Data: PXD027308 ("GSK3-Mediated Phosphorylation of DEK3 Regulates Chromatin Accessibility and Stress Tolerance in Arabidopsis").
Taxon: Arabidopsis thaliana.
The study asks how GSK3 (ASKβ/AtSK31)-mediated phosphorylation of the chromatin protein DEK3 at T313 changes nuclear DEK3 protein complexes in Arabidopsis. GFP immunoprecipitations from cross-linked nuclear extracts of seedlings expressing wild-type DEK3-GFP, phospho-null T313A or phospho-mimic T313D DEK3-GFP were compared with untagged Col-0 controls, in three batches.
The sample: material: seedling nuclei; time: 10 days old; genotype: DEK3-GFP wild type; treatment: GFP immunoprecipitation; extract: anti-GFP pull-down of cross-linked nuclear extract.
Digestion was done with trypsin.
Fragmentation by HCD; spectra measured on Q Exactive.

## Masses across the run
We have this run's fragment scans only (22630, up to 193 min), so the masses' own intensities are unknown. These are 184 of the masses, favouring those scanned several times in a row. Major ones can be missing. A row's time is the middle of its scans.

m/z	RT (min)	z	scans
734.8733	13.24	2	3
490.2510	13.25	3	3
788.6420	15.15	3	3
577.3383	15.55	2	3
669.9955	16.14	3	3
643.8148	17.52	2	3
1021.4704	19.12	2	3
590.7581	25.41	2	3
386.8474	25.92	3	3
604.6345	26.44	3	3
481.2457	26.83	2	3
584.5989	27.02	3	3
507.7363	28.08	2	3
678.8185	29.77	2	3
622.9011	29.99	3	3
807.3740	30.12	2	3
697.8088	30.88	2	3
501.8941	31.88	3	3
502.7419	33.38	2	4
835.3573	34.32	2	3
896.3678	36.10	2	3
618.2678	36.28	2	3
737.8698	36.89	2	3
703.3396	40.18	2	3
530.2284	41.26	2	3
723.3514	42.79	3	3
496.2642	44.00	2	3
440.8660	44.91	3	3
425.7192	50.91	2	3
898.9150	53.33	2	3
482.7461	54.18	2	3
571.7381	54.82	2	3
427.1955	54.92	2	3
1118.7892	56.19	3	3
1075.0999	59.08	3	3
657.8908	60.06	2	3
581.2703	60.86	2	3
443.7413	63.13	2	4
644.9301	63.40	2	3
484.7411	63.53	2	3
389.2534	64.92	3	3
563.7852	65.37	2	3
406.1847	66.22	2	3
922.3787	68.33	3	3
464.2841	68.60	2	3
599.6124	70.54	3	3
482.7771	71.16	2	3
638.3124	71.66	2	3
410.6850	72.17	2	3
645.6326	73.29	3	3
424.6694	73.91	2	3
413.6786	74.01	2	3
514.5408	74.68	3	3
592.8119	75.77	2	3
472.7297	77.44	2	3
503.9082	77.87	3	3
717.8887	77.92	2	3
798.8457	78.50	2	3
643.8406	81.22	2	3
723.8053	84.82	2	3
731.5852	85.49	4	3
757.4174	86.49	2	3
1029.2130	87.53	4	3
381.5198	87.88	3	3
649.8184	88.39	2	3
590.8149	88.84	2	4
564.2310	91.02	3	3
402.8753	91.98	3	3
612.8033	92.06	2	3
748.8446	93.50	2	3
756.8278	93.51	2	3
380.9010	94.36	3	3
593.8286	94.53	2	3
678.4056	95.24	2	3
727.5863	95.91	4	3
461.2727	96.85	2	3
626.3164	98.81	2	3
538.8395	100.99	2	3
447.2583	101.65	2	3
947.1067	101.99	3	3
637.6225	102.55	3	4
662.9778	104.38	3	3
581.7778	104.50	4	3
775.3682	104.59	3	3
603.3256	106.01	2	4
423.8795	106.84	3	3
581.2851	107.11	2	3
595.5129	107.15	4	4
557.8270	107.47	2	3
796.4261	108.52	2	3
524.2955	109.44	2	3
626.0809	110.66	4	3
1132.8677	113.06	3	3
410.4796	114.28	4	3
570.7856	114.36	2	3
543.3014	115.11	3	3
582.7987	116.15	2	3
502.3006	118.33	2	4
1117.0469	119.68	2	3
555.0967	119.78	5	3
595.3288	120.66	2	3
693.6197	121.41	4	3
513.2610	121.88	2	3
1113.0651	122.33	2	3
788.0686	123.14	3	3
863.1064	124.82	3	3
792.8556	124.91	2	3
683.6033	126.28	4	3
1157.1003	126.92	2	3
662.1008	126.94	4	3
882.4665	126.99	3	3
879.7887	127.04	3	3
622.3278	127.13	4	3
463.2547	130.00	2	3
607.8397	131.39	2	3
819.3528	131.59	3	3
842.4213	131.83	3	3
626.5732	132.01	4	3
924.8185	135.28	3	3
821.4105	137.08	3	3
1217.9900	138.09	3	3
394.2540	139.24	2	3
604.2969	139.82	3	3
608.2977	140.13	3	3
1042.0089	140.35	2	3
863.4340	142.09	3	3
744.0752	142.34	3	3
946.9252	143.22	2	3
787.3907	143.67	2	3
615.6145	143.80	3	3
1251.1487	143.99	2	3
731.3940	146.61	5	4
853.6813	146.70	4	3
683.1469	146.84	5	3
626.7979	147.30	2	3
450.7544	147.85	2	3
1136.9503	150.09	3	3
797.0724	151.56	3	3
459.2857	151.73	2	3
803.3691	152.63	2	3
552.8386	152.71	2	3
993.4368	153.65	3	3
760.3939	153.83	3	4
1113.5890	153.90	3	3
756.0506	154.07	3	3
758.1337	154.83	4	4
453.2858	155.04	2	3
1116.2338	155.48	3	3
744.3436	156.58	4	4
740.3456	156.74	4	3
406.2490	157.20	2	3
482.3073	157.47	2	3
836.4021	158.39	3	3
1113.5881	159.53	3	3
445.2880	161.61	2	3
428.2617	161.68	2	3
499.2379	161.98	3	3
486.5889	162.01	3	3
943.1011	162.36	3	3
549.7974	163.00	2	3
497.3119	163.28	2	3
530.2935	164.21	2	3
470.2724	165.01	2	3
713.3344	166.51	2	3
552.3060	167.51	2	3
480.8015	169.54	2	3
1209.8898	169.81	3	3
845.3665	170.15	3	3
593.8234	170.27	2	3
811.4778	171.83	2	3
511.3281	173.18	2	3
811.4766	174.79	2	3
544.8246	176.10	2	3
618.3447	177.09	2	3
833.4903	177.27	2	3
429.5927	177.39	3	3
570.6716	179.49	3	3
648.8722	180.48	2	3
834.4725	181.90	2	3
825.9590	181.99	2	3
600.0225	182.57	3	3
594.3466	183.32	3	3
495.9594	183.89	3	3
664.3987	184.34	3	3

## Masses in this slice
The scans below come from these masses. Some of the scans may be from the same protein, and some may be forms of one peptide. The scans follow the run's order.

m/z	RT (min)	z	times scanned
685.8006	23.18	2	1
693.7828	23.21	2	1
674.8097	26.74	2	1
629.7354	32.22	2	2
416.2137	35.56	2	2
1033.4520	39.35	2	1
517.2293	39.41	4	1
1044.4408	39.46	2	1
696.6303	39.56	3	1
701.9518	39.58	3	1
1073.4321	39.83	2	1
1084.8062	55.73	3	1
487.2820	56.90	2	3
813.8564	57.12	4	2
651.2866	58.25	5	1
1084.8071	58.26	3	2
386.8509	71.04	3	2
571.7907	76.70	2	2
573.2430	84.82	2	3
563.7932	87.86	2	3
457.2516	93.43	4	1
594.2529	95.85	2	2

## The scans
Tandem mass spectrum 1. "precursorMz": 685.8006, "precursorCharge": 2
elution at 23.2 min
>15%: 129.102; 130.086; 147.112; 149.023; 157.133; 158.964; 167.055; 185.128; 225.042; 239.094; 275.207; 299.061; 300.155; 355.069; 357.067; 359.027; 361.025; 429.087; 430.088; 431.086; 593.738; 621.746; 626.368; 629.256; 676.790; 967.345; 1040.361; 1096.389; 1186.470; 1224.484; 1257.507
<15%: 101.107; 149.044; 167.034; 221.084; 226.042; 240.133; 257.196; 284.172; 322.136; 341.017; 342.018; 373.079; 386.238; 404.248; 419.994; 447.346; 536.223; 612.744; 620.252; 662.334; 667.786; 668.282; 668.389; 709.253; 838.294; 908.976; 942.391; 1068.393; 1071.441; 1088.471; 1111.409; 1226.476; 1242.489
Peptide call: LADEEEEEEKK with a sodium ion in place of a proton (+21.982 Da) (unlocalised), probability 90%
Source protein: DEK domain-containing chromatin-associated protein 3 (DEK3, Q9SUA1)
Marked peaks: 101.107 = imm. K, 129.102 = y1-H2O, 130.086 = y1-NH3, 147.112 = y1, 157.133 = a2, 185.128 = b2, 257.196 = y2-H2O, 275.207 = y2, 300.155 = b3, 386.238 = y3-H2O, 404.248 = y3, 536.223 = y8^2, 593.738 = y9^2, 612.744 = b10^2, 620.252 = y10-H2O^2, 629.256 = y10^2, 662.334 = y5, 676.790 = prec-H2O^2, 967.345 = b8, 1068.393 = a9, 1071.441 = y8, 1096.389 = b9, 1186.470 = y9, 1224.484 = b10, 1257.507 = y10

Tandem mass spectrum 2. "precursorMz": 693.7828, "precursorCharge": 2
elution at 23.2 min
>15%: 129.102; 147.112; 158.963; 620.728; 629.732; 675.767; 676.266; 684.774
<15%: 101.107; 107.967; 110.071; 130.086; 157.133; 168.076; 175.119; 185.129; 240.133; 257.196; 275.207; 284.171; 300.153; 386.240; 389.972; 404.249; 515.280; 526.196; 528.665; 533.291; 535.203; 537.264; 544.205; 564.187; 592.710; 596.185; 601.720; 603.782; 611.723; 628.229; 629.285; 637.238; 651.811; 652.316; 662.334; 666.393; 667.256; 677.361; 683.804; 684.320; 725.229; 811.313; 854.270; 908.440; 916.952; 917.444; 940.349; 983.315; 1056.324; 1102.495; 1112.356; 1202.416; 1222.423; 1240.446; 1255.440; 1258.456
Compared with scan 1, the neutral mass is about 15.96 Da heavier. Recurring here: that scan's b2, b3, y1, y2, y3 and y5. Moved by the same mass, divided by the ion's charge: scan 1's b8 to 983.315, b9 to 1112.356, b10 to 1240.446, b10^2 to 620.728, y8^2 to 544.205.
Peptide call: LADEEEEEEKK plus a calcium ion in place of two protons (+37.947 Da), site not determined, probability 90%
Source protein: DEK domain-containing chromatin-associated protein 3 (DEK3, Q9SUA1)
Marked peaks: 101.107 = imm. K, 129.102 = y1-H2O, 130.086 = y1-NH3, 147.112 = y1, 157.133 = a2, 185.129 = b2, 257.196 = y2-H2O, 275.207 = y2, 300.153 = b3, 386.240 = y3-H2O, 404.249 = y3, 515.280 = y4-H2O, 533.291 = y4, 535.203 = y8-H2O^2, 544.205 = y8^2, 592.710 = y9-H2O^2, 596.185 = b5, 601.720 = y9^2, 611.723 = b10-H2O^2, 620.728 = b10^2, 628.229 = y10-H2O^2, 637.238 = y10^2, 662.334 = y5, 684.774 = prec-H2O^2, 725.229 = b6, 854.270 = b7, 983.315 = b8, 1112.356 = b9, 1240.446 = b10

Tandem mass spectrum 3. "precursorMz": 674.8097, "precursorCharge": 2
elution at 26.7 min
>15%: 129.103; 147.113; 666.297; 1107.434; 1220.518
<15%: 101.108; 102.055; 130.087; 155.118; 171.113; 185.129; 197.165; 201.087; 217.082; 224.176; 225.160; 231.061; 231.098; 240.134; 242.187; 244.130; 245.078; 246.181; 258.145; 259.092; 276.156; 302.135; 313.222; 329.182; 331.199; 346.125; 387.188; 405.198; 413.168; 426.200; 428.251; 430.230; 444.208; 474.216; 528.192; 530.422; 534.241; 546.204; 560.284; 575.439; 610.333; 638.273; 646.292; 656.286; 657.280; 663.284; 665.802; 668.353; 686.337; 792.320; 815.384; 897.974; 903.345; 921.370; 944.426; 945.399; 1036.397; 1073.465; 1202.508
Peptide call: KLADEEEEEEK, probability 99%
Source protein: DEK domain-containing chromatin-associated protein 3 (DEK3, Q9SUA1)
Marked peaks: 101.108 = a1, 102.055 = imm. E, 129.103 = y1-H2O, 130.087 = y1-NH3, 147.113 = y1, 185.129 = int. LA, 217.082 = int. DE-CO, 224.176 = b2-H2O, 225.160 = b2-NH3, 231.098 = int. EE-CO, 242.187 = b2, 245.078 = int. DE, 258.145 = y2-H2O, 259.092 = int. EE, 276.156 = y2, 313.222 = b3, 387.188 = y3-H2O, 405.198 = y3, 428.251 = b4, 534.241 = y4, 663.284 = y5, 665.802 = prec-H2O^2, 666.297 = prec-NH3^2, 686.337 = b6, 792.320 = y6, 815.384 = b7, 921.370 = y7, 944.426 = b8, 1036.397 = y8, 1073.465 = b9, 1107.434 = y9, 1202.508 = b10, 1220.518 = y10

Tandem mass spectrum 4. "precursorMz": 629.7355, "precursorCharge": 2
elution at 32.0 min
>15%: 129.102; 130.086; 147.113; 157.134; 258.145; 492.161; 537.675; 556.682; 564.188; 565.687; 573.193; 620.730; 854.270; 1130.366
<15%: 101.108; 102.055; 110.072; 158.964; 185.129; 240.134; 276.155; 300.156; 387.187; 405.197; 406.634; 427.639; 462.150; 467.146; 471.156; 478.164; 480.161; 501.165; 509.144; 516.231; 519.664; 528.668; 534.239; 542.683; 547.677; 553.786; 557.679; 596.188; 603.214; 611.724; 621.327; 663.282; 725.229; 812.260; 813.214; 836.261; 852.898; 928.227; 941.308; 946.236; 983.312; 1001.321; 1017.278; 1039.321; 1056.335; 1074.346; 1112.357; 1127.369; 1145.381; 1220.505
Compared with scan 2, the neutral mass is about 128.09 Da lighter. The peaks in common include scan 2's b2, b3, b5, b6, b7, b8, b9 and y1. Moved by the same mass, divided by the ion's charge: that scan's y3 to 276.155 (y2 here), y4 to 405.197 (y3 here), y5 to 534.239 (y4 here), y8^2 to 480.161 (y7^2 here), y9^2 to 537.675 (y8^2 here).
Peptide call: LADEEEEEEK with a calcium ion in place of two protons (+37.947 Da) (unlocalised), probability 90%
Source protein: DEK domain-containing chromatin-associated protein 3 (DEK3, Q9SUA1)
Marked peaks: 101.108 = imm. K, 102.055 = imm. E, 129.102 = y1-H2O, 130.086 = y1-NH3, 147.113 = y1, 157.134 = a2, 185.129 = b2, 258.145 = y2-H2O, 276.155 = y2, 300.156 = b3, 387.187 = y3-H2O, 405.197 = y3, 406.634 = y6-H2O^2, 471.156 = y7-H2O^2, 480.161 = y7^2, 516.231 = y4-H2O, 528.668 = y8-H2O^2, 534.239 = y4, 537.675 = y8^2, 564.188 = y9-H2O^2, 573.193 = y9^2, 596.188 = b5, 620.730 = prec-H2O^2, 663.282 = y5, 725.229 = b6, 812.260 = y6-H2O, 836.261 = b7-H2O, 854.270 = b7, 941.308 = y7-H2O, 983.312 = b8, 1056.335 = y8-H2O, 1074.346 = y8, 1112.357 = b9, 1127.369 = y9-H2O, 1145.381 = y9

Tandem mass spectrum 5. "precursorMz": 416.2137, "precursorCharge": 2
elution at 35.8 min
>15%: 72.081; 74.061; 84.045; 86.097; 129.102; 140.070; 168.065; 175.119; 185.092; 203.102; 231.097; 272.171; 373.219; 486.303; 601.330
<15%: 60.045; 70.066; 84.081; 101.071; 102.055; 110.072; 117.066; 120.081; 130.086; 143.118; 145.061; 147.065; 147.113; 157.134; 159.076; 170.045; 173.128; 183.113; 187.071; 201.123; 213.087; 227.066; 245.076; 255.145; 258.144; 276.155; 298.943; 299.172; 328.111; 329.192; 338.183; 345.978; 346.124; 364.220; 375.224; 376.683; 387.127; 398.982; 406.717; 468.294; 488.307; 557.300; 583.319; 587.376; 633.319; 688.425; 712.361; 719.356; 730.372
Peptide call: TEDLTPR, probability 99%
Source protein: DEK domain-containing chromatin-associated protein 3 (DEK3, Q9SUA1)
Marked peaks: 70.066 = imm. P, 74.061 = a1, 84.045 = imm. E-H2O, 86.097 = imm. L/I, 102.055 = imm. E, 175.119 = y1, 203.102 = a2, 213.087 = b2-H2O, 227.066 = int. ED-H2O, 231.097 = b2, 245.076 = int. ED, 255.145 = y2-NH3, 272.171 = y2, 328.111 = b3-H2O, 346.124 = b3, 373.219 = y3, 468.294 = y4-H2O, 486.303 = y4, 583.319 = y5-H2O, 601.330 = y5, 712.361 = y6-H2O, 730.372 = y6

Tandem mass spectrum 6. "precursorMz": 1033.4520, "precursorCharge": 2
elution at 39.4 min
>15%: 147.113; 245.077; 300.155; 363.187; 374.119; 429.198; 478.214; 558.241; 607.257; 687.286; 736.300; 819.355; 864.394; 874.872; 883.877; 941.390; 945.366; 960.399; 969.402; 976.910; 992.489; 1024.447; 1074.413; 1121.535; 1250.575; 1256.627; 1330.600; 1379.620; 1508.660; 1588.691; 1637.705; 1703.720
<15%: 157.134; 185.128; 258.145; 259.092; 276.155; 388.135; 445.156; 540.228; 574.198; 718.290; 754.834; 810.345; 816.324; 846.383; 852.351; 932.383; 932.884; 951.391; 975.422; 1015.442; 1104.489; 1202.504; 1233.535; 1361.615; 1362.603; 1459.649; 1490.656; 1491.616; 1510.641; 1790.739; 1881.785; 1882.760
Relative to scan 2, the neutral mass is about 679.34 Da heavier. Shared peaks include that scan's b2, b3 and y1. Shifted by that mass, divided by the ion's charge: scan 2's b10^2 to 960.399 (b16^2 here), y8^2 to 883.877 (y14^2 here), y9^2 to 941.390 (y15^2 here), y10^2 to 976.910 (y16^2 here).
Peptide call: LADEEEEEEKKEEDSEK, probability 99%
Source protein: DEK domain-containing chromatin-associated protein 3 (DEK3, Q9SUA1)
Marked peaks: 147.113 = y1, 157.134 = a2, 185.128 = b2, 245.077 = int. DE, 258.145 = y2-H2O, 259.092 = int. EE, 276.155 = y2, 300.155 = b3, 363.187 = y3, 374.119 = int. DEE, 388.135 = int. EEE, 429.198 = b4, 445.156 = int. ADEE, 478.214 = y4, 540.228 = b5-H2O, 558.241 = b5, 607.257 = y5, 687.286 = b6, 718.290 = y6-H2O, 736.300 = y6, 754.834 = y12^2, 810.345 = y13-H2O^2, 816.324 = b7, 819.355 = y13^2, 846.383 = y7-H2O, 864.394 = y7, 874.872 = y14-H2O^2, 883.877 = y14^2, 932.383 = y15-H2O^2, 932.884 = y15-NH3^2, 941.390 = y15^2, 945.366 = b8, 951.391 = b16-H2O^2, 960.399 = b16^2, 976.910 = y16^2, 992.489 = y8, 1024.447 = prec-H2O^2, 1074.413 = b9, 1121.535 = y9, 1202.504 = b10, 1250.575 = y10, 1330.600 = b11, 1361.615 = y11-H2O, 1362.603 = y11-NH3, 1379.620 = y11, 1459.649 = b12, 1490.656 = y12-H2O, 1508.660 = y12, 1588.691 = b13, 1637.705 = y13, 1703.720 = b14, 1790.739 = b15, 1881.785 = y15

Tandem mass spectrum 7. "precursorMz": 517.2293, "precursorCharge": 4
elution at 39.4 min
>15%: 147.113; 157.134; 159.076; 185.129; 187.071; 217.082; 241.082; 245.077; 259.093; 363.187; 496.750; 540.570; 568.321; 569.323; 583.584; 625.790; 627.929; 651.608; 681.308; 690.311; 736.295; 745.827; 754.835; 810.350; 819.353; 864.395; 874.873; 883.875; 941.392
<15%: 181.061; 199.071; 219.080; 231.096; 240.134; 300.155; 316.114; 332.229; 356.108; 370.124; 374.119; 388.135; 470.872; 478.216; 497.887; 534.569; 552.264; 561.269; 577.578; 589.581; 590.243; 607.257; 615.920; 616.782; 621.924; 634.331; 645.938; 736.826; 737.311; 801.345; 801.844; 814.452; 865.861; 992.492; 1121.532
The same neutral mass as scan 6, in a different charge state and at about the same time. Shared peaks include scan 6's y6, y7, y8, y9, y12^2, y13^2, y14^2 and y15^2.
Peptide call: LADEEEEEEKKEEDSEK, probability 99%
Source protein: DEK domain-containing chromatin-associated protein 3 (DEK3, Q9SUA1)
Marked peaks: 147.113 = y1, 157.134 = a2, 159.076 = int. AD-CO, 185.129 = b2, 187.071 = int. AD, 199.071 = int. SE-H2O, 217.082 = int. SE, 231.096 = y4-NH3^2, 241.082 = int. EE-H2O, 245.077 = int. DE, 259.093 = int. EE, 300.155 = b3, 316.114 = int. ADE, 356.108 = int. DEE-H2O, 363.187 = y3, 370.124 = int. EEE-H2O, 374.119 = int. DEE, 388.135 = int. EEE, 478.216 = y4, 496.750 = y8^2, 552.264 = y9-H2O^2, 561.269 = y9^2, 589.581 = y14^3, 607.257 = y5, 616.782 = y10-H2O^2, 625.790 = y10^2, 627.929 = y15^3, 651.608 = y16^3, 681.308 = y11-H2O^2, 690.311 = y11^2, 736.295 = y6, 745.827 = y12-H2O^2, 754.835 = y12^2, 810.350 = y13-H2O^2, 819.353 = y13^2, 864.395 = y7, 874.873 = y14-H2O^2, 883.875 = y14^2, 941.392 = y15^2, 992.492 = y8, 1121.532 = y9

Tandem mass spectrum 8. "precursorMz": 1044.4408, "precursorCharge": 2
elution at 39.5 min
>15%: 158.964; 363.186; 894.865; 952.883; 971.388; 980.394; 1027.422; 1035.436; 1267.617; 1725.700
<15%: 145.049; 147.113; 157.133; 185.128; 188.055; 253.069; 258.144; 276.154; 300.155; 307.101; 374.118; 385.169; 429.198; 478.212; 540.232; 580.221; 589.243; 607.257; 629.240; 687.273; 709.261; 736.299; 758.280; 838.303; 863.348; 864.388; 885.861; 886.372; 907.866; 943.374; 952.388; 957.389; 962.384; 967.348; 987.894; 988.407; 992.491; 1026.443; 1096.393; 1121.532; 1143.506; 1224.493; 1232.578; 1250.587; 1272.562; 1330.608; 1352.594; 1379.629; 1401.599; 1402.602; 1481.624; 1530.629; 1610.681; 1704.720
Against scan 6, this peptide measures about 21.98 Da heavier. Recurring here: that scan's y4, y5, y6, y7, y8, y9, y10 and y11. Shifted by that mass: scan 6's b6 to 709.261, b7 to 838.303, b8 to 967.348, b9 to 1096.393, b10 to 1224.493.
Peptide call: LADEEEEEEKKEEDSEK plus a sodium ion in place of a proton (+21.982 Da), site not determined, probability 90%
Source protein: DEK domain-containing chromatin-associated protein 3 (DEK3, Q9SUA1)
Marked peaks: 147.113 = y1, 157.133 = a2, 185.128 = b2, 258.144 = y2-H2O, 276.154 = y2, 300.155 = b3, 363.186 = y3, 374.118 = int. DEE, 429.198 = b4, 478.212 = y4, 540.232 = b5-H2O, 589.243 = y5-H2O, 607.257 = y5, 709.261 = b6, 736.299 = y6, 838.303 = b7, 863.348 = b14^2, 864.388 = y7, 885.861 = y14-H2O^2, 894.865 = y14^2, 943.374 = y15-H2O^2, 952.388 = y15^2, 952.883 = y15^2 iso1, 962.384 = b16-H2O^2, 967.348 = b8, 971.388 = b16^2, 987.894 = y16^2, 992.491 = y8, 1035.436 = prec-H2O^2, 1096.393 = b9, 1121.532 = y9, 1224.493 = b10, 1232.578 = y10-H2O, 1250.587 = y10, 1352.594 = b11, 1379.629 = y11, 1481.624 = b12, 1530.629 = y12, 1610.681 = b13, 1725.700 = b14

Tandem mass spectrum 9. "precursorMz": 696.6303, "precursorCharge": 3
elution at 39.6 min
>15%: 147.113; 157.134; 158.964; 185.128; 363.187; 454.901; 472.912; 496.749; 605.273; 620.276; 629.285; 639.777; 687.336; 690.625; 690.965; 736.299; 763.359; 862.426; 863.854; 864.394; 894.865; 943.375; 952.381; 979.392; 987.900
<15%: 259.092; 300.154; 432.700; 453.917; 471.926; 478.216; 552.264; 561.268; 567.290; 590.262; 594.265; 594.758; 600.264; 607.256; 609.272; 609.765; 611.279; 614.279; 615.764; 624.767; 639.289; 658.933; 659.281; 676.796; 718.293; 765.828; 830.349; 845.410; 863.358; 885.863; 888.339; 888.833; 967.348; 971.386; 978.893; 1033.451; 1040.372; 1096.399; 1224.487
The same neutral mass as scan 8, at another charge and at about the same time. Recurring here: scan 8's y3, y4, y5, y6, y7, y14^2, y15^2 and y16^2.
Peptide call: LADEEEEEEKKEEDSEK with a sodium ion in place of a proton (+21.982 Da) (unlocalised), probability 90%
Source protein: DEK domain-containing chromatin-associated protein 3 (DEK3, Q9SUA1)
Marked peaks: 147.113 = y1, 157.134 = a2, 185.128 = b2, 259.092 = int. EE, 300.154 = b3, 363.187 = y3, 432.700 = y7^2, 478.216 = y4, 496.749 = y8^2, 552.264 = y9-H2O^2, 561.268 = y9^2, 607.256 = y5, 658.933 = y16^3, 676.796 = b11^2, 690.625 = prec-H2O^3, 690.965 = prec-H2O^3 iso1, 718.293 = y6-H2O, 736.299 = y6, 765.828 = y12^2, 830.349 = y13^2, 863.358 = b14^2, 863.854 = b14^2 iso1, 864.394 = y7, 885.863 = y14-H2O^2, 894.865 = y14^2, 943.375 = y15-H2O^2, 952.381 = y15^2, 967.348 = b8, 971.386 = b16^2, 978.893 = y16-H2O^2, 979.392 = y16-NH3^2, 987.900 = y16^2, 1096.399 = b9, 1224.487 = b10

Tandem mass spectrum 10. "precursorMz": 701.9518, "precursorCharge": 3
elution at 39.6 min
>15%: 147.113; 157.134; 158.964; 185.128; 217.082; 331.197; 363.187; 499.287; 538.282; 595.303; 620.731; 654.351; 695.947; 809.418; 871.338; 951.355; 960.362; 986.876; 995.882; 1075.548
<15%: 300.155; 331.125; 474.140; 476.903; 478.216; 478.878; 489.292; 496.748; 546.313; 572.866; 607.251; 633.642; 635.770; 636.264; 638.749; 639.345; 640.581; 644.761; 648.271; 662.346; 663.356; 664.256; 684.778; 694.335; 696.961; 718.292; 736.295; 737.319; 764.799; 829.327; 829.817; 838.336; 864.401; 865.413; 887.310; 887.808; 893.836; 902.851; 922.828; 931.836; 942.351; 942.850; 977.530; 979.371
Against scan 6, the neutral mass is about 37.94 Da heavier. The peaks in common include that scan's b2, b3, y1, y3, y4, y5, y6 and y7. Shifted by that mass, divided by the ion's charge: that scan's b16^2 to 979.371, y13^2 to 838.336, y14^2 to 902.851, y15^2 to 960.362, y16^2 to 995.882.
Peptide call: LADEEEEEEKKEEDSEK with a calcium ion in place of two protons (+37.947 Da); the site is not settled, probability 90%
Source protein: DEK domain-containing chromatin-associated protein 3 (DEK3, Q9SUA1)
Marked peaks: 147.113 = y1, 157.134 = a2, 185.128 = b2, 217.082 = int. SE, 300.155 = b3, 363.187 = y3, 478.216 = y4, 496.748 = y8^2, 607.251 = y5, 620.731 = b10^2, 640.581 = y15^3, 664.256 = y16^3, 684.778 = b11^2, 695.947 = prec-H2O^3, 718.292 = y6-H2O, 736.295 = y6, 764.799 = y12-H2O^2, 829.327 = y13-H2O^2, 829.817 = y13-NH3^2, 838.336 = y13^2, 864.401 = y7, 871.338 = b14^2, 893.836 = y14-H2O^2, 902.851 = y14^2, 951.355 = y15-H2O^2, 960.362 = y15^2, 979.371 = b16^2, 986.876 = y16-H2O^2, 995.882 = y16^2

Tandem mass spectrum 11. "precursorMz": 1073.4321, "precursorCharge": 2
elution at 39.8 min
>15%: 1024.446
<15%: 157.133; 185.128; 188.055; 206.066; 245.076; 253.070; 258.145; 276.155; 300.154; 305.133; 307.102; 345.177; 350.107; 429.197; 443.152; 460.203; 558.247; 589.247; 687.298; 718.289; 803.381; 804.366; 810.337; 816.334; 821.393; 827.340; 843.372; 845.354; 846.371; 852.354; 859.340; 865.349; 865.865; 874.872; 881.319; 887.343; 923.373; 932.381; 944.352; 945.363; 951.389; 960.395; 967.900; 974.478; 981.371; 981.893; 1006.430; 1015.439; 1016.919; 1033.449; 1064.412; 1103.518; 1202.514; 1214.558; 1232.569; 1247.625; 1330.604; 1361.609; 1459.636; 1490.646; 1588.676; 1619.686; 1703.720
Relative to scan 6, the neutral mass is about 79.96 Da heavier. The peaks in common include scan 6's b7, b8, b10, b11, b12, b13, b14 and y2. Moved by the same mass, divided by the ion's charge: that scan's y3 to 443.152, y7 to 944.352, y13^2 to 859.340, y15^2 to 981.371.
Peptide call: LADEEEEEEKKEEDS(ph)EK, probability 99%
Source protein: DEK domain-containing chromatin-associated protein 3 (DEK3, Q9SUA1)
Marked peaks: 157.133 = a2, 185.128 = b2, 245.076 = int. DE, 258.145 = y2-H2O, 276.155 = y2, 300.154 = b3, 345.177 = y3-H3PO4, 429.197 = b4, 443.152 = y3, 460.203 = y4-H3PO4, 558.247 = b5, 589.247 = y5-H3PO4, 718.289 = y6-H3PO4, 810.337 = y13-H3PO4^2, 816.334 = b7, 846.371 = y7-H3PO4, 852.354 = b14^2, 859.340 = y13^2, 874.872 = y14-H3PO4^2, 932.381 = y15-H3PO4^2, 944.352 = y7, 945.363 = b8, 951.389 = b16-H3PO4^2, 967.900 = y16-H3PO4^2, 974.478 = y8-H3PO4, 981.371 = y15^2, 1024.446 = prec-H3PO4^2, 1064.412 = prec-H2O^2, 1103.518 = y9-H3PO4, 1202.514 = b10, 1232.569 = y10-H3PO4, 1330.604 = b11, 1361.609 = y11-H3PO4, 1459.636 = b12, 1490.646 = y12-H3PO4, 1588.676 = b13, 1619.686 = y13-H3PO4, 1703.720 = b14

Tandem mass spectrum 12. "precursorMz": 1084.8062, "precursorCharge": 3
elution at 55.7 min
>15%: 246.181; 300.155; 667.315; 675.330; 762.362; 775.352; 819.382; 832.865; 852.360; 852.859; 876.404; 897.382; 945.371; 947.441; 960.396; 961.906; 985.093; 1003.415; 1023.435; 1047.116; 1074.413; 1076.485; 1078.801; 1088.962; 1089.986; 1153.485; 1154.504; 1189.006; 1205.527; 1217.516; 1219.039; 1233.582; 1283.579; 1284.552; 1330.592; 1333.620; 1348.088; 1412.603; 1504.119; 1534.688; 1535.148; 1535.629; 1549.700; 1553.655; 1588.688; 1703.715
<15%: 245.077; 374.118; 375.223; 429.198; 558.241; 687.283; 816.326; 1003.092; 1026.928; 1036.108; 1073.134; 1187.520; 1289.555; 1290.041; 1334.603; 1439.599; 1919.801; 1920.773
Relative to scan 6, this peptide measures about 1186.51 Da heavier. Shared peaks include that scan's b6, b7, b8, b9, b11, b13, b14 and b16^2. Moved by the same mass, divided by the ion's charge: that scan's y1 to 1333.620 (y14 here), y3 to 1549.700 (y16 here), y12^2 to 1348.088 (y25^2 here), y13^2 to 1412.603 (y26^2 here).
Peptide call: LADEEEEEEKKEEDSEKEEAGGSGGGEEVK, probability 99%
Source protein: DEK domain-containing chromatin-associated protein 3 (DEK3, Q9SUA1)
Marked peaks: 245.077 = int. DE, 246.181 = y2, 300.155 = b3, 374.118 = int. DEE, 375.223 = y3, 429.198 = b4, 558.241 = b5, 667.315 = y14^2, 675.330 = y7, 687.283 = b6, 762.362 = y8, 775.352 = y16^2, 816.326 = b7, 819.382 = y9, 832.865 = y17^2, 852.360 = b14^2, 852.859 = b14^2 iso1, 876.404 = y10, 897.382 = y18^2, 945.371 = b8, 947.441 = y11, 960.396 = b16^2, 961.906 = y19^2, 985.093 = y27^3, 1023.435 = y28^3, 1047.116 = y29^3, 1074.413 = b9, 1076.485 = y12, 1078.801 = prec-H2O^3, 1088.962 = b18^2, 1153.485 = b19^2, 1187.520 = y13-H2O, 1189.006 = b20^2, 1205.527 = y13, 1217.516 = b21^2, 1219.039 = y23^2, 1330.592 = b11, 1333.620 = y14, 1348.088 = y25^2, 1412.603 = y26^2, 1439.599 = b27^2, 1504.119 = b28^2, 1549.700 = y16, 1553.655 = b29^2, 1588.688 = b13, 1703.715 = b14, 1919.801 = b16

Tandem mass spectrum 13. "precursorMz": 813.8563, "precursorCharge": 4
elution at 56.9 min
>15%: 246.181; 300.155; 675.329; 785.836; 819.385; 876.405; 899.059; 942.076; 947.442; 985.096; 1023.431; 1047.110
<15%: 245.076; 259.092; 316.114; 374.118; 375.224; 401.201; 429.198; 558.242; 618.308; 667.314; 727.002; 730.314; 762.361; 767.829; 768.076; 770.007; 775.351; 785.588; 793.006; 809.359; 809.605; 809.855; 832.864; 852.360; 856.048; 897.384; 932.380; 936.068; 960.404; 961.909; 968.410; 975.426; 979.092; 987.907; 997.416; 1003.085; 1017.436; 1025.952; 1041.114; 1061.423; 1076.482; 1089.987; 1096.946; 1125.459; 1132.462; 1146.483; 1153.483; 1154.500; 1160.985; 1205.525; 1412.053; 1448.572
Same neutral mass as scan 12, in a different charge state. Recurring here: that scan's y14^2, y16^2, y17^2, y18^2, y19^2, y27^3, y28^3 and y29^3.
Peptide call: LADEEEEEEKKEEDSEKEEAGGSGGGEEVK, probability 99%
Source protein: DEK domain-containing chromatin-associated protein 3 (DEK3, Q9SUA1)
Marked peaks: 245.076 = int. DE, 246.181 = y2, 259.092 = int. EE, 300.155 = b3, 316.114 = int. ADE, 374.118 = int. DEE, 375.224 = y3, 401.201 = a4, 429.198 = b4, 558.242 = b5, 618.308 = y6, 667.314 = y14^2, 675.329 = y7, 727.002 = y21^3, 762.361 = y8, 767.829 = y28^4, 768.076 = y28^4 iso1, 775.351 = y16^2, 785.588 = y29^4, 785.836 = b13-H2O^2, 793.006 = b20^3, 809.359 = prec-H2O^4, 809.605 = prec-NH3^4, 809.855 = prec-NH3^4 iso1, 819.385 = y9, 832.864 = y17^2, 852.360 = b14^2, 856.048 = y24^3, 876.405 = y10, 897.384 = y18^2, 899.059 = y25^3, 942.076 = y26^3, 947.442 = y11, 960.404 = b16^2, 961.909 = y19^2, 985.096 = y27^3, 1003.085 = b28^3, 1017.436 = y20-NH3^2, 1023.431 = y28^3, 1025.952 = y20^2, 1047.110 = y29^3, 1076.482 = y12, 1153.483 = b19^2, 1205.525 = y13

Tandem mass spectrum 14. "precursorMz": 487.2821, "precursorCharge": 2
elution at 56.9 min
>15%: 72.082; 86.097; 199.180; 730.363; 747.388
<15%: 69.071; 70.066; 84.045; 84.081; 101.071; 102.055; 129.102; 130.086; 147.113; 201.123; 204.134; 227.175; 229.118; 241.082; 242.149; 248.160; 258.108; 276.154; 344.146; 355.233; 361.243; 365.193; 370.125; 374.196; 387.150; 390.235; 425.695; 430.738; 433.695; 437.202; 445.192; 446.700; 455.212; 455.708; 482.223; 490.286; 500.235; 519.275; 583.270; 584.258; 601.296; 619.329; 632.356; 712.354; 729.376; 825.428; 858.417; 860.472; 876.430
Peptide call: IIQEELTK, probability 98%
Source protein: DEK domain-containing chromatin-associated protein 3 (DEK3, Q9SUA1)
Marked peaks: 84.045 = imm. E-H2O, 84.081 = imm. K-NH3, 86.097 = imm. L/I, 101.071 = imm. Q, 102.055 = imm. E, 129.102 = y1-H2O, 130.086 = y1-NH3, 147.113 = y1, 199.180 = a2, 227.175 = b2, 242.149 = int. IQ, 248.160 = y2, 258.108 = int. QE, 355.233 = b3, 361.243 = y3, 365.193 = y6-H2O^2, 374.196 = y6^2, 387.150 = int. QEE, 430.738 = y7^2, 490.286 = y4, 500.235 = int. IQEE, 619.329 = y5, 729.376 = y6-H2O, 730.363 = y6-NH3, 747.388 = y6, 860.472 = y7

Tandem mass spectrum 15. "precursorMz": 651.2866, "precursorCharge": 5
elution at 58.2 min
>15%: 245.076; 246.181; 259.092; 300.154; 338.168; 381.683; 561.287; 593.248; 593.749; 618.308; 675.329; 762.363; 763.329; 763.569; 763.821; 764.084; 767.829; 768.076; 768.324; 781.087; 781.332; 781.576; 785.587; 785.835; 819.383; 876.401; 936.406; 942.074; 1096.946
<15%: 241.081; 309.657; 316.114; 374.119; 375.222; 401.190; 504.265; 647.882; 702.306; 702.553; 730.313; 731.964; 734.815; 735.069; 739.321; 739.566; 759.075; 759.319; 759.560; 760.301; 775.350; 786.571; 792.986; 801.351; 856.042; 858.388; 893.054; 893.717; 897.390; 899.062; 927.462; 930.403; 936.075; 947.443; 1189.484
The same neutral mass as scan 12, in a different charge state, but 3 min later. Recurring here: scan 12's y3, y7, y8, y9, y10, y11, y16^2 and y18^2.
Peptide call: LADEEEEEEKKEEDSEKEEAGGSGGGEEVK, probability 99%
Source protein: DEK domain-containing chromatin-associated protein 3 (DEK3, Q9SUA1)
Marked peaks: 241.081 = int. EE-H2O, 245.076 = int. DE, 246.181 = y2, 259.092 = int. EE, 300.154 = b3, 309.657 = y6^2, 316.114 = int. ADE, 338.168 = y7^2, 374.119 = int. DEE, 375.222 = y3, 381.683 = y8^2, 401.190 = y9-H2O^2, 504.265 = y4, 561.287 = y5, 593.248 = b10-NH3^2, 593.749 = b10-NH3^2 iso1, 618.308 = y6, 647.882 = prec-NH3^5, 675.329 = y7, 762.363 = y8, 775.350 = y16^2, 785.835 = b13-H2O^2, 819.383 = y9, 856.042 = y24^3, 858.388 = y10-H2O, 876.401 = y10, 897.390 = y18^2, 899.062 = y25^3, 942.074 = y26^3, 947.443 = y11

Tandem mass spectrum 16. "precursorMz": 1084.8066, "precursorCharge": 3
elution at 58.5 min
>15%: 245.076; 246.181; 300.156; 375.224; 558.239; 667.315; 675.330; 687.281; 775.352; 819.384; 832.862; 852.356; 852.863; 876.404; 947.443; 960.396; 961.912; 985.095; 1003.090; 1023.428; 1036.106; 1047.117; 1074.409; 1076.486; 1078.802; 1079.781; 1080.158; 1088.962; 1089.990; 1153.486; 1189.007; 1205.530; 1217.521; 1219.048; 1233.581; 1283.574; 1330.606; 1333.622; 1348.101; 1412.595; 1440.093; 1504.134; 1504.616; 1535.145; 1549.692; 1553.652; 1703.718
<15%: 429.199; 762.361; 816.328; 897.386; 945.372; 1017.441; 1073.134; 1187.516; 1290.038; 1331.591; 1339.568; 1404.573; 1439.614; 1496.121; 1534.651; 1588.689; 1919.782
Same precursor as scan 12, but 3 min later. The peaks in common include that scan's y18^2, y19^2, y23^2, y25^2, y26^2, y27^3, y28^3 and y29^3.
Peptide call: LADEEEEEEKKEEDSEKEEAGGSGGGEEVK, probability 99%
Source protein: DEK domain-containing chromatin-associated protein 3 (DEK3, Q9SUA1)
Marked peaks: 245.076 = int. DE, 246.181 = y2, 300.156 = b3, 375.224 = y3, 429.199 = b4, 558.239 = b5, 667.315 = y14^2, 675.330 = y7, 687.281 = b6, 762.361 = y8, 775.352 = y16^2, 816.328 = b7, 819.384 = y9, 832.862 = y17^2, 852.356 = b14^2, 852.863 = b14^2 iso1, 876.404 = y10, 897.386 = y18^2, 945.372 = b8, 947.443 = y11, 960.396 = b16^2, 961.912 = y19^2, 985.095 = y27^3, 1017.441 = y20-NH3^2, 1023.428 = y28^3, 1047.117 = y29^3, 1074.409 = b9, 1076.486 = y12, 1078.802 = prec-H2O^3, 1088.962 = b18^2, 1089.990 = y21^2, 1153.486 = b19^2, 1187.516 = y13-H2O, 1189.007 = b20^2, 1205.530 = y13, 1217.521 = b21^2, 1219.048 = y23^2, 1283.574 = y24^2, 1330.606 = b11, 1333.622 = y14, 1339.568 = y25-NH3^2, 1348.101 = y25^2, 1412.595 = y26^2, 1439.614 = b27^2, 1504.134 = b28^2, 1534.651 = y28^2, 1535.145 = y28^2 iso1, 1549.692 = y16, 1553.652 = b29^2, 1588.689 = b13, 1703.718 = b14, 1919.782 = b16

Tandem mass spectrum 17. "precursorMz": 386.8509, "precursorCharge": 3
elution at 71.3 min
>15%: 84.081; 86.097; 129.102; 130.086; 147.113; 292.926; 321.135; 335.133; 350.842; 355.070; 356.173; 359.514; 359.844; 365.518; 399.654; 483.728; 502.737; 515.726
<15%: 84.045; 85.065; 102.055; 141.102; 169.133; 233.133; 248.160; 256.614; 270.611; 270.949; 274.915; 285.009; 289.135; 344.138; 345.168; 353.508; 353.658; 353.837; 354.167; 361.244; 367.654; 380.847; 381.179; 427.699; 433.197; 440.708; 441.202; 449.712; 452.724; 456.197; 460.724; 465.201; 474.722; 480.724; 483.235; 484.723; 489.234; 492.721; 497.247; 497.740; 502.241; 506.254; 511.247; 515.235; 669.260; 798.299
Compared with scan 14, this peptide measures about 184.98 Da heavier. Recurring here: that scan's y1, y2 and y3.
Peptide call: M(ox)IIQEELTK with a calcium ion in place of two protons (+37.947 Da); the site is not settled, probability 90%
Source protein: DEK domain-containing chromatin-associated protein 3 (DEK3, Q9SUA1)
Marked peaks: 84.045 = imm. E-H2O, 84.081 = imm. K-NH3, 86.097 = imm. L/I, 102.055 = imm. E, 129.102 = y1-H2O, 130.086 = y1-NH3, 147.113 = y1, 233.133 = a2, 248.160 = y2, 361.244 = y3, 365.518 = prec-CH4SO^3, 380.847 = prec-H2O^3, 381.179 = prec-NH3^3, 440.708 = y7-H2O^2, 441.202 = y7-NH3^2, 449.712 = y7^2, 497.247 = y8-H2O^2, 497.740 = y8-NH3^2, 506.254 = y8^2, 669.260 = b5, 798.299 = b6

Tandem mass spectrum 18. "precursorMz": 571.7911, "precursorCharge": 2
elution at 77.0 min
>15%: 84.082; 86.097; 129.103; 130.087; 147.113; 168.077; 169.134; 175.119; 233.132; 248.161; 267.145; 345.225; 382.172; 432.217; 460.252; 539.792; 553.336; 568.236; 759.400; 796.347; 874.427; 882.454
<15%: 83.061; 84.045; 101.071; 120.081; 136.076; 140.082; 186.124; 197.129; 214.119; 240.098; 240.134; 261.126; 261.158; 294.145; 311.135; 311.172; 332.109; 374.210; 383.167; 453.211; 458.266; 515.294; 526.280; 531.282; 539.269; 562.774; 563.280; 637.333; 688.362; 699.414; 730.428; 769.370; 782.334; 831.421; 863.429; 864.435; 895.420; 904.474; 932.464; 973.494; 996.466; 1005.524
Relative to scan 17, this peptide measures about 15.96 Da lighter. Shared peaks include scan 17's y1 and y2. Shifted by that mass: that scan's b6 to 782.334.
Peptide call: M(ox)IIQEELTK with a sodium ion in place of a proton (+21.982 Da) (unlocalised), probability 90%
Source protein: DEK domain-containing chromatin-associated protein 3 (DEK3, Q9SUA1)
Marked peaks: 84.045 = imm. E-H2O, 84.082 = imm. K-NH3, 86.097 = imm. L/I, 101.071 = imm. Q, 129.103 = y1-H2O, 130.087 = y1-NH3, 147.113 = y1, 197.129 = b2-CH4SO, 233.132 = a2, 248.161 = y2, 261.126 = b2, 374.210 = b3, 539.792 = prec-CH4SO^2, 563.280 = prec-NH3^2, 769.370 = y6, 782.334 = b6, 831.421 = b7-CH4SO, 864.435 = y7-H2O, 882.454 = y7, 895.420 = b7, 932.464 = b8-CH4SO, 996.466 = b8

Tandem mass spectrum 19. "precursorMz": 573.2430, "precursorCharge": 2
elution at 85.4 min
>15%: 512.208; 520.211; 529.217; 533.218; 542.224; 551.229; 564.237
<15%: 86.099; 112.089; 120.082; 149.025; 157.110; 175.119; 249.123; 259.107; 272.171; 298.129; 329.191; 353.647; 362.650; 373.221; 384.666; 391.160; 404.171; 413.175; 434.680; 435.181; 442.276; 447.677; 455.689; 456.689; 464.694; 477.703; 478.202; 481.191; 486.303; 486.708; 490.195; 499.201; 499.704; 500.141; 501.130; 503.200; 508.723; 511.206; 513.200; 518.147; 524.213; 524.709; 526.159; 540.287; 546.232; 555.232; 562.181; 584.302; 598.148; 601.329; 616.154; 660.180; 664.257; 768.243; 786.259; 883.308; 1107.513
Relative to scan 5, the neutral mass is about 314.06 Da heavier. Shared peaks include that scan's y1, y2, y3, y4 and y5. Moved by the same mass: scan 5's b3 to 660.180 (b5 here).
Peptide call: EFTEDLTPR with a calcium ion in place of two protons (+37.947 Da); the site is not settled, probability 75%
Source protein: DEK domain-containing chromatin-associated protein 3 (DEK3, Q9SUA1), if the peptide is right
Marked peaks: 86.099 = imm. L/I, 120.082 = imm. F, 175.119 = y1, 249.123 = a2, 259.107 = b2-H2O, 272.171 = y2, 373.221 = y3, 384.666 = y6^2, 435.181 = y7^2, 486.303 = y4, 508.723 = y8^2, 564.237 = prec-H2O^2, 584.302 = y5-NH3, 601.329 = y5, 660.180 = b5

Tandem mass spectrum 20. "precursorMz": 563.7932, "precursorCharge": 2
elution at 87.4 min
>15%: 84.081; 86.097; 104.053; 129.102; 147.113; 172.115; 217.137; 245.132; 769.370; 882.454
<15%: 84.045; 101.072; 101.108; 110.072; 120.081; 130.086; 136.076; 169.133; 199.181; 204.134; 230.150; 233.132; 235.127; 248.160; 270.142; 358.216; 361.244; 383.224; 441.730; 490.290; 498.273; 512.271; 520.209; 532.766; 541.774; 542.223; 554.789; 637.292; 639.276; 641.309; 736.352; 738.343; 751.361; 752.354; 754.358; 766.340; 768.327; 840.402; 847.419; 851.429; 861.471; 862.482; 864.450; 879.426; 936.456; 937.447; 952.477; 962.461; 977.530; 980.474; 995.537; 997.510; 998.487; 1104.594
Against scan 18, this peptide measures about 16.00 Da lighter. Shared peaks include scan 18's y1, y2, y6 and y7. Moved by the same mass: that scan's b2 to 245.132, b3 to 358.216, b6 to 766.340, b7 to 879.426, b8 to 980.474.
Peptide call: MIIQEELTK + a sodium ion in place of a proton (+21.982 Da) (site open), probability 90%
Source protein: DEK domain-containing chromatin-associated protein 3 (DEK3, Q9SUA1)
Marked peaks: 84.045 = imm. E-H2O, 84.081 = imm. K-NH3, 86.097 = imm. L/I, 101.072 = imm. Q, 101.108 = imm. K, 104.053 = imm. M, 129.102 = y1-H2O, 130.086 = y1-NH3, 147.113 = y1, 217.137 = a2, 230.150 = y2-H2O, 245.132 = b2, 248.160 = y2, 358.216 = b3, 361.244 = y3, 441.730 = y7^2, 490.290 = y4, 498.273 = y8^2, 554.789 = prec-H2O^2, 641.309 = y5, 738.343 = a6, 751.361 = y6-H2O, 766.340 = b6, 769.370 = y6, 851.429 = a7, 864.450 = y7-H2O, 879.426 = b7, 882.454 = y7, 952.477 = a8, 962.461 = b8-H2O, 977.530 = y8-H2O, 980.474 = b8, 995.537 = y8

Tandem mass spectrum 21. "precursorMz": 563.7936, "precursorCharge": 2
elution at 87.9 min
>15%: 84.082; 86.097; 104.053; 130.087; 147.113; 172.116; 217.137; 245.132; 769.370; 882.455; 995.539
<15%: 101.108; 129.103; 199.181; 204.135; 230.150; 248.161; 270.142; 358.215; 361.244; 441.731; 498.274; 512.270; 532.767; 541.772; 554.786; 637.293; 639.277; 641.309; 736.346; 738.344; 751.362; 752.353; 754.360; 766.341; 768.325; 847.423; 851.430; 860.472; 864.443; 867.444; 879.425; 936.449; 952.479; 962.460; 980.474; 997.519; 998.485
The same precursor as scan 20. A modification may sit on another residue here, which would move the fragments between the two sites. Shared peaks include that scan's y2, y3, y5, y6, y7, y7^2, y8 and y8^2.
Peptide call: MIIQEELTK with a sodium ion in place of a proton (+21.982 Da); the site is not settled, probability 90%
Source protein: DEK domain-containing chromatin-associated protein 3 (DEK3, Q9SUA1)
Marked peaks: 84.082 = imm. K-NH3, 86.097 = imm. L/I, 101.108 = imm. K, 104.053 = imm. M, 129.103 = y1-H2O, 130.087 = y1-NH3, 147.113 = y1, 217.137 = a2, 230.150 = y2-H2O, 245.132 = b2, 248.161 = y2, 358.215 = b3, 361.244 = y3, 441.731 = y7^2, 498.274 = y8^2, 512.270 = y4, 554.786 = prec-H2O^2, 641.309 = y5, 738.344 = a6, 751.362 = y6-H2O, 766.341 = b6, 769.370 = y6, 851.430 = a7, 864.443 = y7-H2O, 879.425 = b7, 882.455 = y7, 952.479 = a8, 962.460 = b8-H2O, 980.474 = b8, 995.539 = y8

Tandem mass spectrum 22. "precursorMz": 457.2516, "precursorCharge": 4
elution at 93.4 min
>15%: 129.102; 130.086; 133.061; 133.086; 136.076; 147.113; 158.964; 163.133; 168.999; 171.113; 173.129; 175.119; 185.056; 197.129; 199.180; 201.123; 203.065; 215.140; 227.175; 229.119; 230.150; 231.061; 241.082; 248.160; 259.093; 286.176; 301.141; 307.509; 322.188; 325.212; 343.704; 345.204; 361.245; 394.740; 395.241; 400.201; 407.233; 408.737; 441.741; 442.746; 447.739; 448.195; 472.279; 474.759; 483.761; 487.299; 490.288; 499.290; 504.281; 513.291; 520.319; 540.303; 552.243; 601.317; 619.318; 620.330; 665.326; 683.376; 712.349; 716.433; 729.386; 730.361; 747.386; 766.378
Compared with scan 17, this peptide measures about 667.45 Da heavier. Recurring here: that scan's y1, y2 and y3.
Peptide call: K(hex)SSIKM(ox)IIQEELTK, probability 65%; else KSSIK(hex)M(ox)IIQEELTK, probability 20%
Source protein: DEK domain-containing chromatin-associated protein 3 (DEK3, Q9SUA1)
Marked peaks (first sequence): 129.102 = y1-H2O, 130.086 = y1-NH3, 147.113 = y1, 230.150 = y2-H2O, 248.160 = y2, 361.245 = y3, 448.195 = b3-NH3, 472.279 = y4-H2O, 474.759 = b7-H2O^2, 483.761 = b7^2, 490.288 = y4, 540.303 = b8^2, 601.317 = y5-H2O, 729.386 = y6-H2O, 730.361 = y6-NH3, 747.386 = y6

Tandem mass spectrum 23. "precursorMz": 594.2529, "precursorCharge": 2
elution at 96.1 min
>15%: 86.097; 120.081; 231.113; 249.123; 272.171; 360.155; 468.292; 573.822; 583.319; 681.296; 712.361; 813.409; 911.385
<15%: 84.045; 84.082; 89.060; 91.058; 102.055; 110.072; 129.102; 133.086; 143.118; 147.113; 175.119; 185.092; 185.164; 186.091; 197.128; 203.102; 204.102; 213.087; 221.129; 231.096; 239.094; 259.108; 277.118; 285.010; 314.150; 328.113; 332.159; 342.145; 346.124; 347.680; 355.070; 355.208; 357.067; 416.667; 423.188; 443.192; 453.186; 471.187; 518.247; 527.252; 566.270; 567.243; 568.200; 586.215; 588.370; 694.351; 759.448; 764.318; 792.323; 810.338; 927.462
Peptide call: EFTEDLT(ph)PR, probability 99%
Source protein: DEK domain-containing chromatin-associated protein 3 (DEK3, Q9SUA1)
Marked peaks: 84.045 = imm. E-H2O, 86.097 = imm. L/I, 102.055 = a1, 120.081 = imm. F, 175.119 = y1, 203.102 = int. TE-CO, 213.087 = int. TE-H2O, 231.096 = int. TE, 249.123 = a2, 259.108 = b2-H2O, 272.171 = y2, 277.118 = b2, 328.113 = int. TED-H2O, 346.124 = int. TED, 355.208 = y3-H3PO4, 360.155 = b3-H2O, 453.186 = y3, 468.292 = y4-H3PO4, 566.270 = y4, 583.319 = y5-H3PO4, 681.296 = y5, 712.361 = y6-H3PO4, 792.323 = y6-H2O, 810.338 = y6, 813.409 = y7-H3PO4, 911.385 = y7

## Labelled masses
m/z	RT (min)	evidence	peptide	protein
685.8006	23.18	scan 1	LADEEEEEEKK with a sodium ion in place of a proton (+21.982 Da) (unlocalised)	DEK3
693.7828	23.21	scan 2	LADEEEEEEKK, carrying a calcium ion in place of two protons (+37.947 Da) at an undetermined site	DEK3
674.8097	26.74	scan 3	KLADEEEEEEK	DEK3
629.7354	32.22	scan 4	LADEEEEEEK, carrying a calcium ion in place of two protons (+37.947 Da) at an undetermined site	DEK3
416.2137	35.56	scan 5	TEDLTPR	DEK3
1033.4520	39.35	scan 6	LADEEEEEEKKEEDSEK	DEK3
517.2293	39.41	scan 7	LADEEEEEEKKEEDSEK	DEK3
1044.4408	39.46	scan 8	LADEEEEEEKKEEDSEK plus a sodium ion in place of a proton (+21.982 Da), site not determined	DEK3
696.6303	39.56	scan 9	LADEEEEEEKKEEDSEK plus a sodium ion in place of a proton (+21.982 Da), site not determined	DEK3
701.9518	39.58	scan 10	LADEEEEEEKKEEDSEK, carrying a calcium ion in place of two protons (+37.947 Da) at an undetermined site	DEK3
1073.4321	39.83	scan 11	LADEEEEEEKKEEDS(ph)EK	DEK3
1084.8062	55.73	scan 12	LADEEEEEEKKEEDSEKEEAGGSGGGEEVK	DEK3
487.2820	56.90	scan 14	IIQEELTK	DEK3
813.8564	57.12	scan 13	LADEEEEEEKKEEDSEKEEAGGSGGGEEVK	DEK3
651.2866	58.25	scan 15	LADEEEEEEKKEEDSEKEEAGGSGGGEEVK	DEK3
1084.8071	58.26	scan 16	LADEEEEEEKKEEDSEKEEAGGSGGGEEVK	DEK3
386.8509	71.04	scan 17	M(ox)IIQEELTK with a calcium ion in place of two protons (+37.947 Da); the site is not settled	DEK3
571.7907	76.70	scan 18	M(ox)IIQEELTK with a sodium ion in place of a proton (+21.982 Da) (unlocalised)	DEK3
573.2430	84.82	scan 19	EFTEDLTPR, carrying a calcium ion in place of two protons (+37.947 Da) at an undetermined site (uncertain)	DEK3, if the peptide is right
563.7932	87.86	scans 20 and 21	MIIQEELTK with a sodium ion in place of a proton (+21.982 Da) (unlocalised)	DEK3
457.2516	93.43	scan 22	K(hex)SSIKM(ox)IIQEELTK (site uncertain)	DEK3
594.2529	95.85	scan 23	EFTEDLT(ph)PR	DEK3

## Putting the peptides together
- Scans 1, 2, 3, 4, 5, 6, 7, 8, 9, 10, 11, 12, 13, 14, 15, 16, 17, 18, 20, 21, 22 and 23: 10 peptides of DEK domain-containing chromatin-associated protein 3 (DEK3, Q9SUA1). These scans cover residues 710-762 of its 763 residues. Scan 19 may belong here too.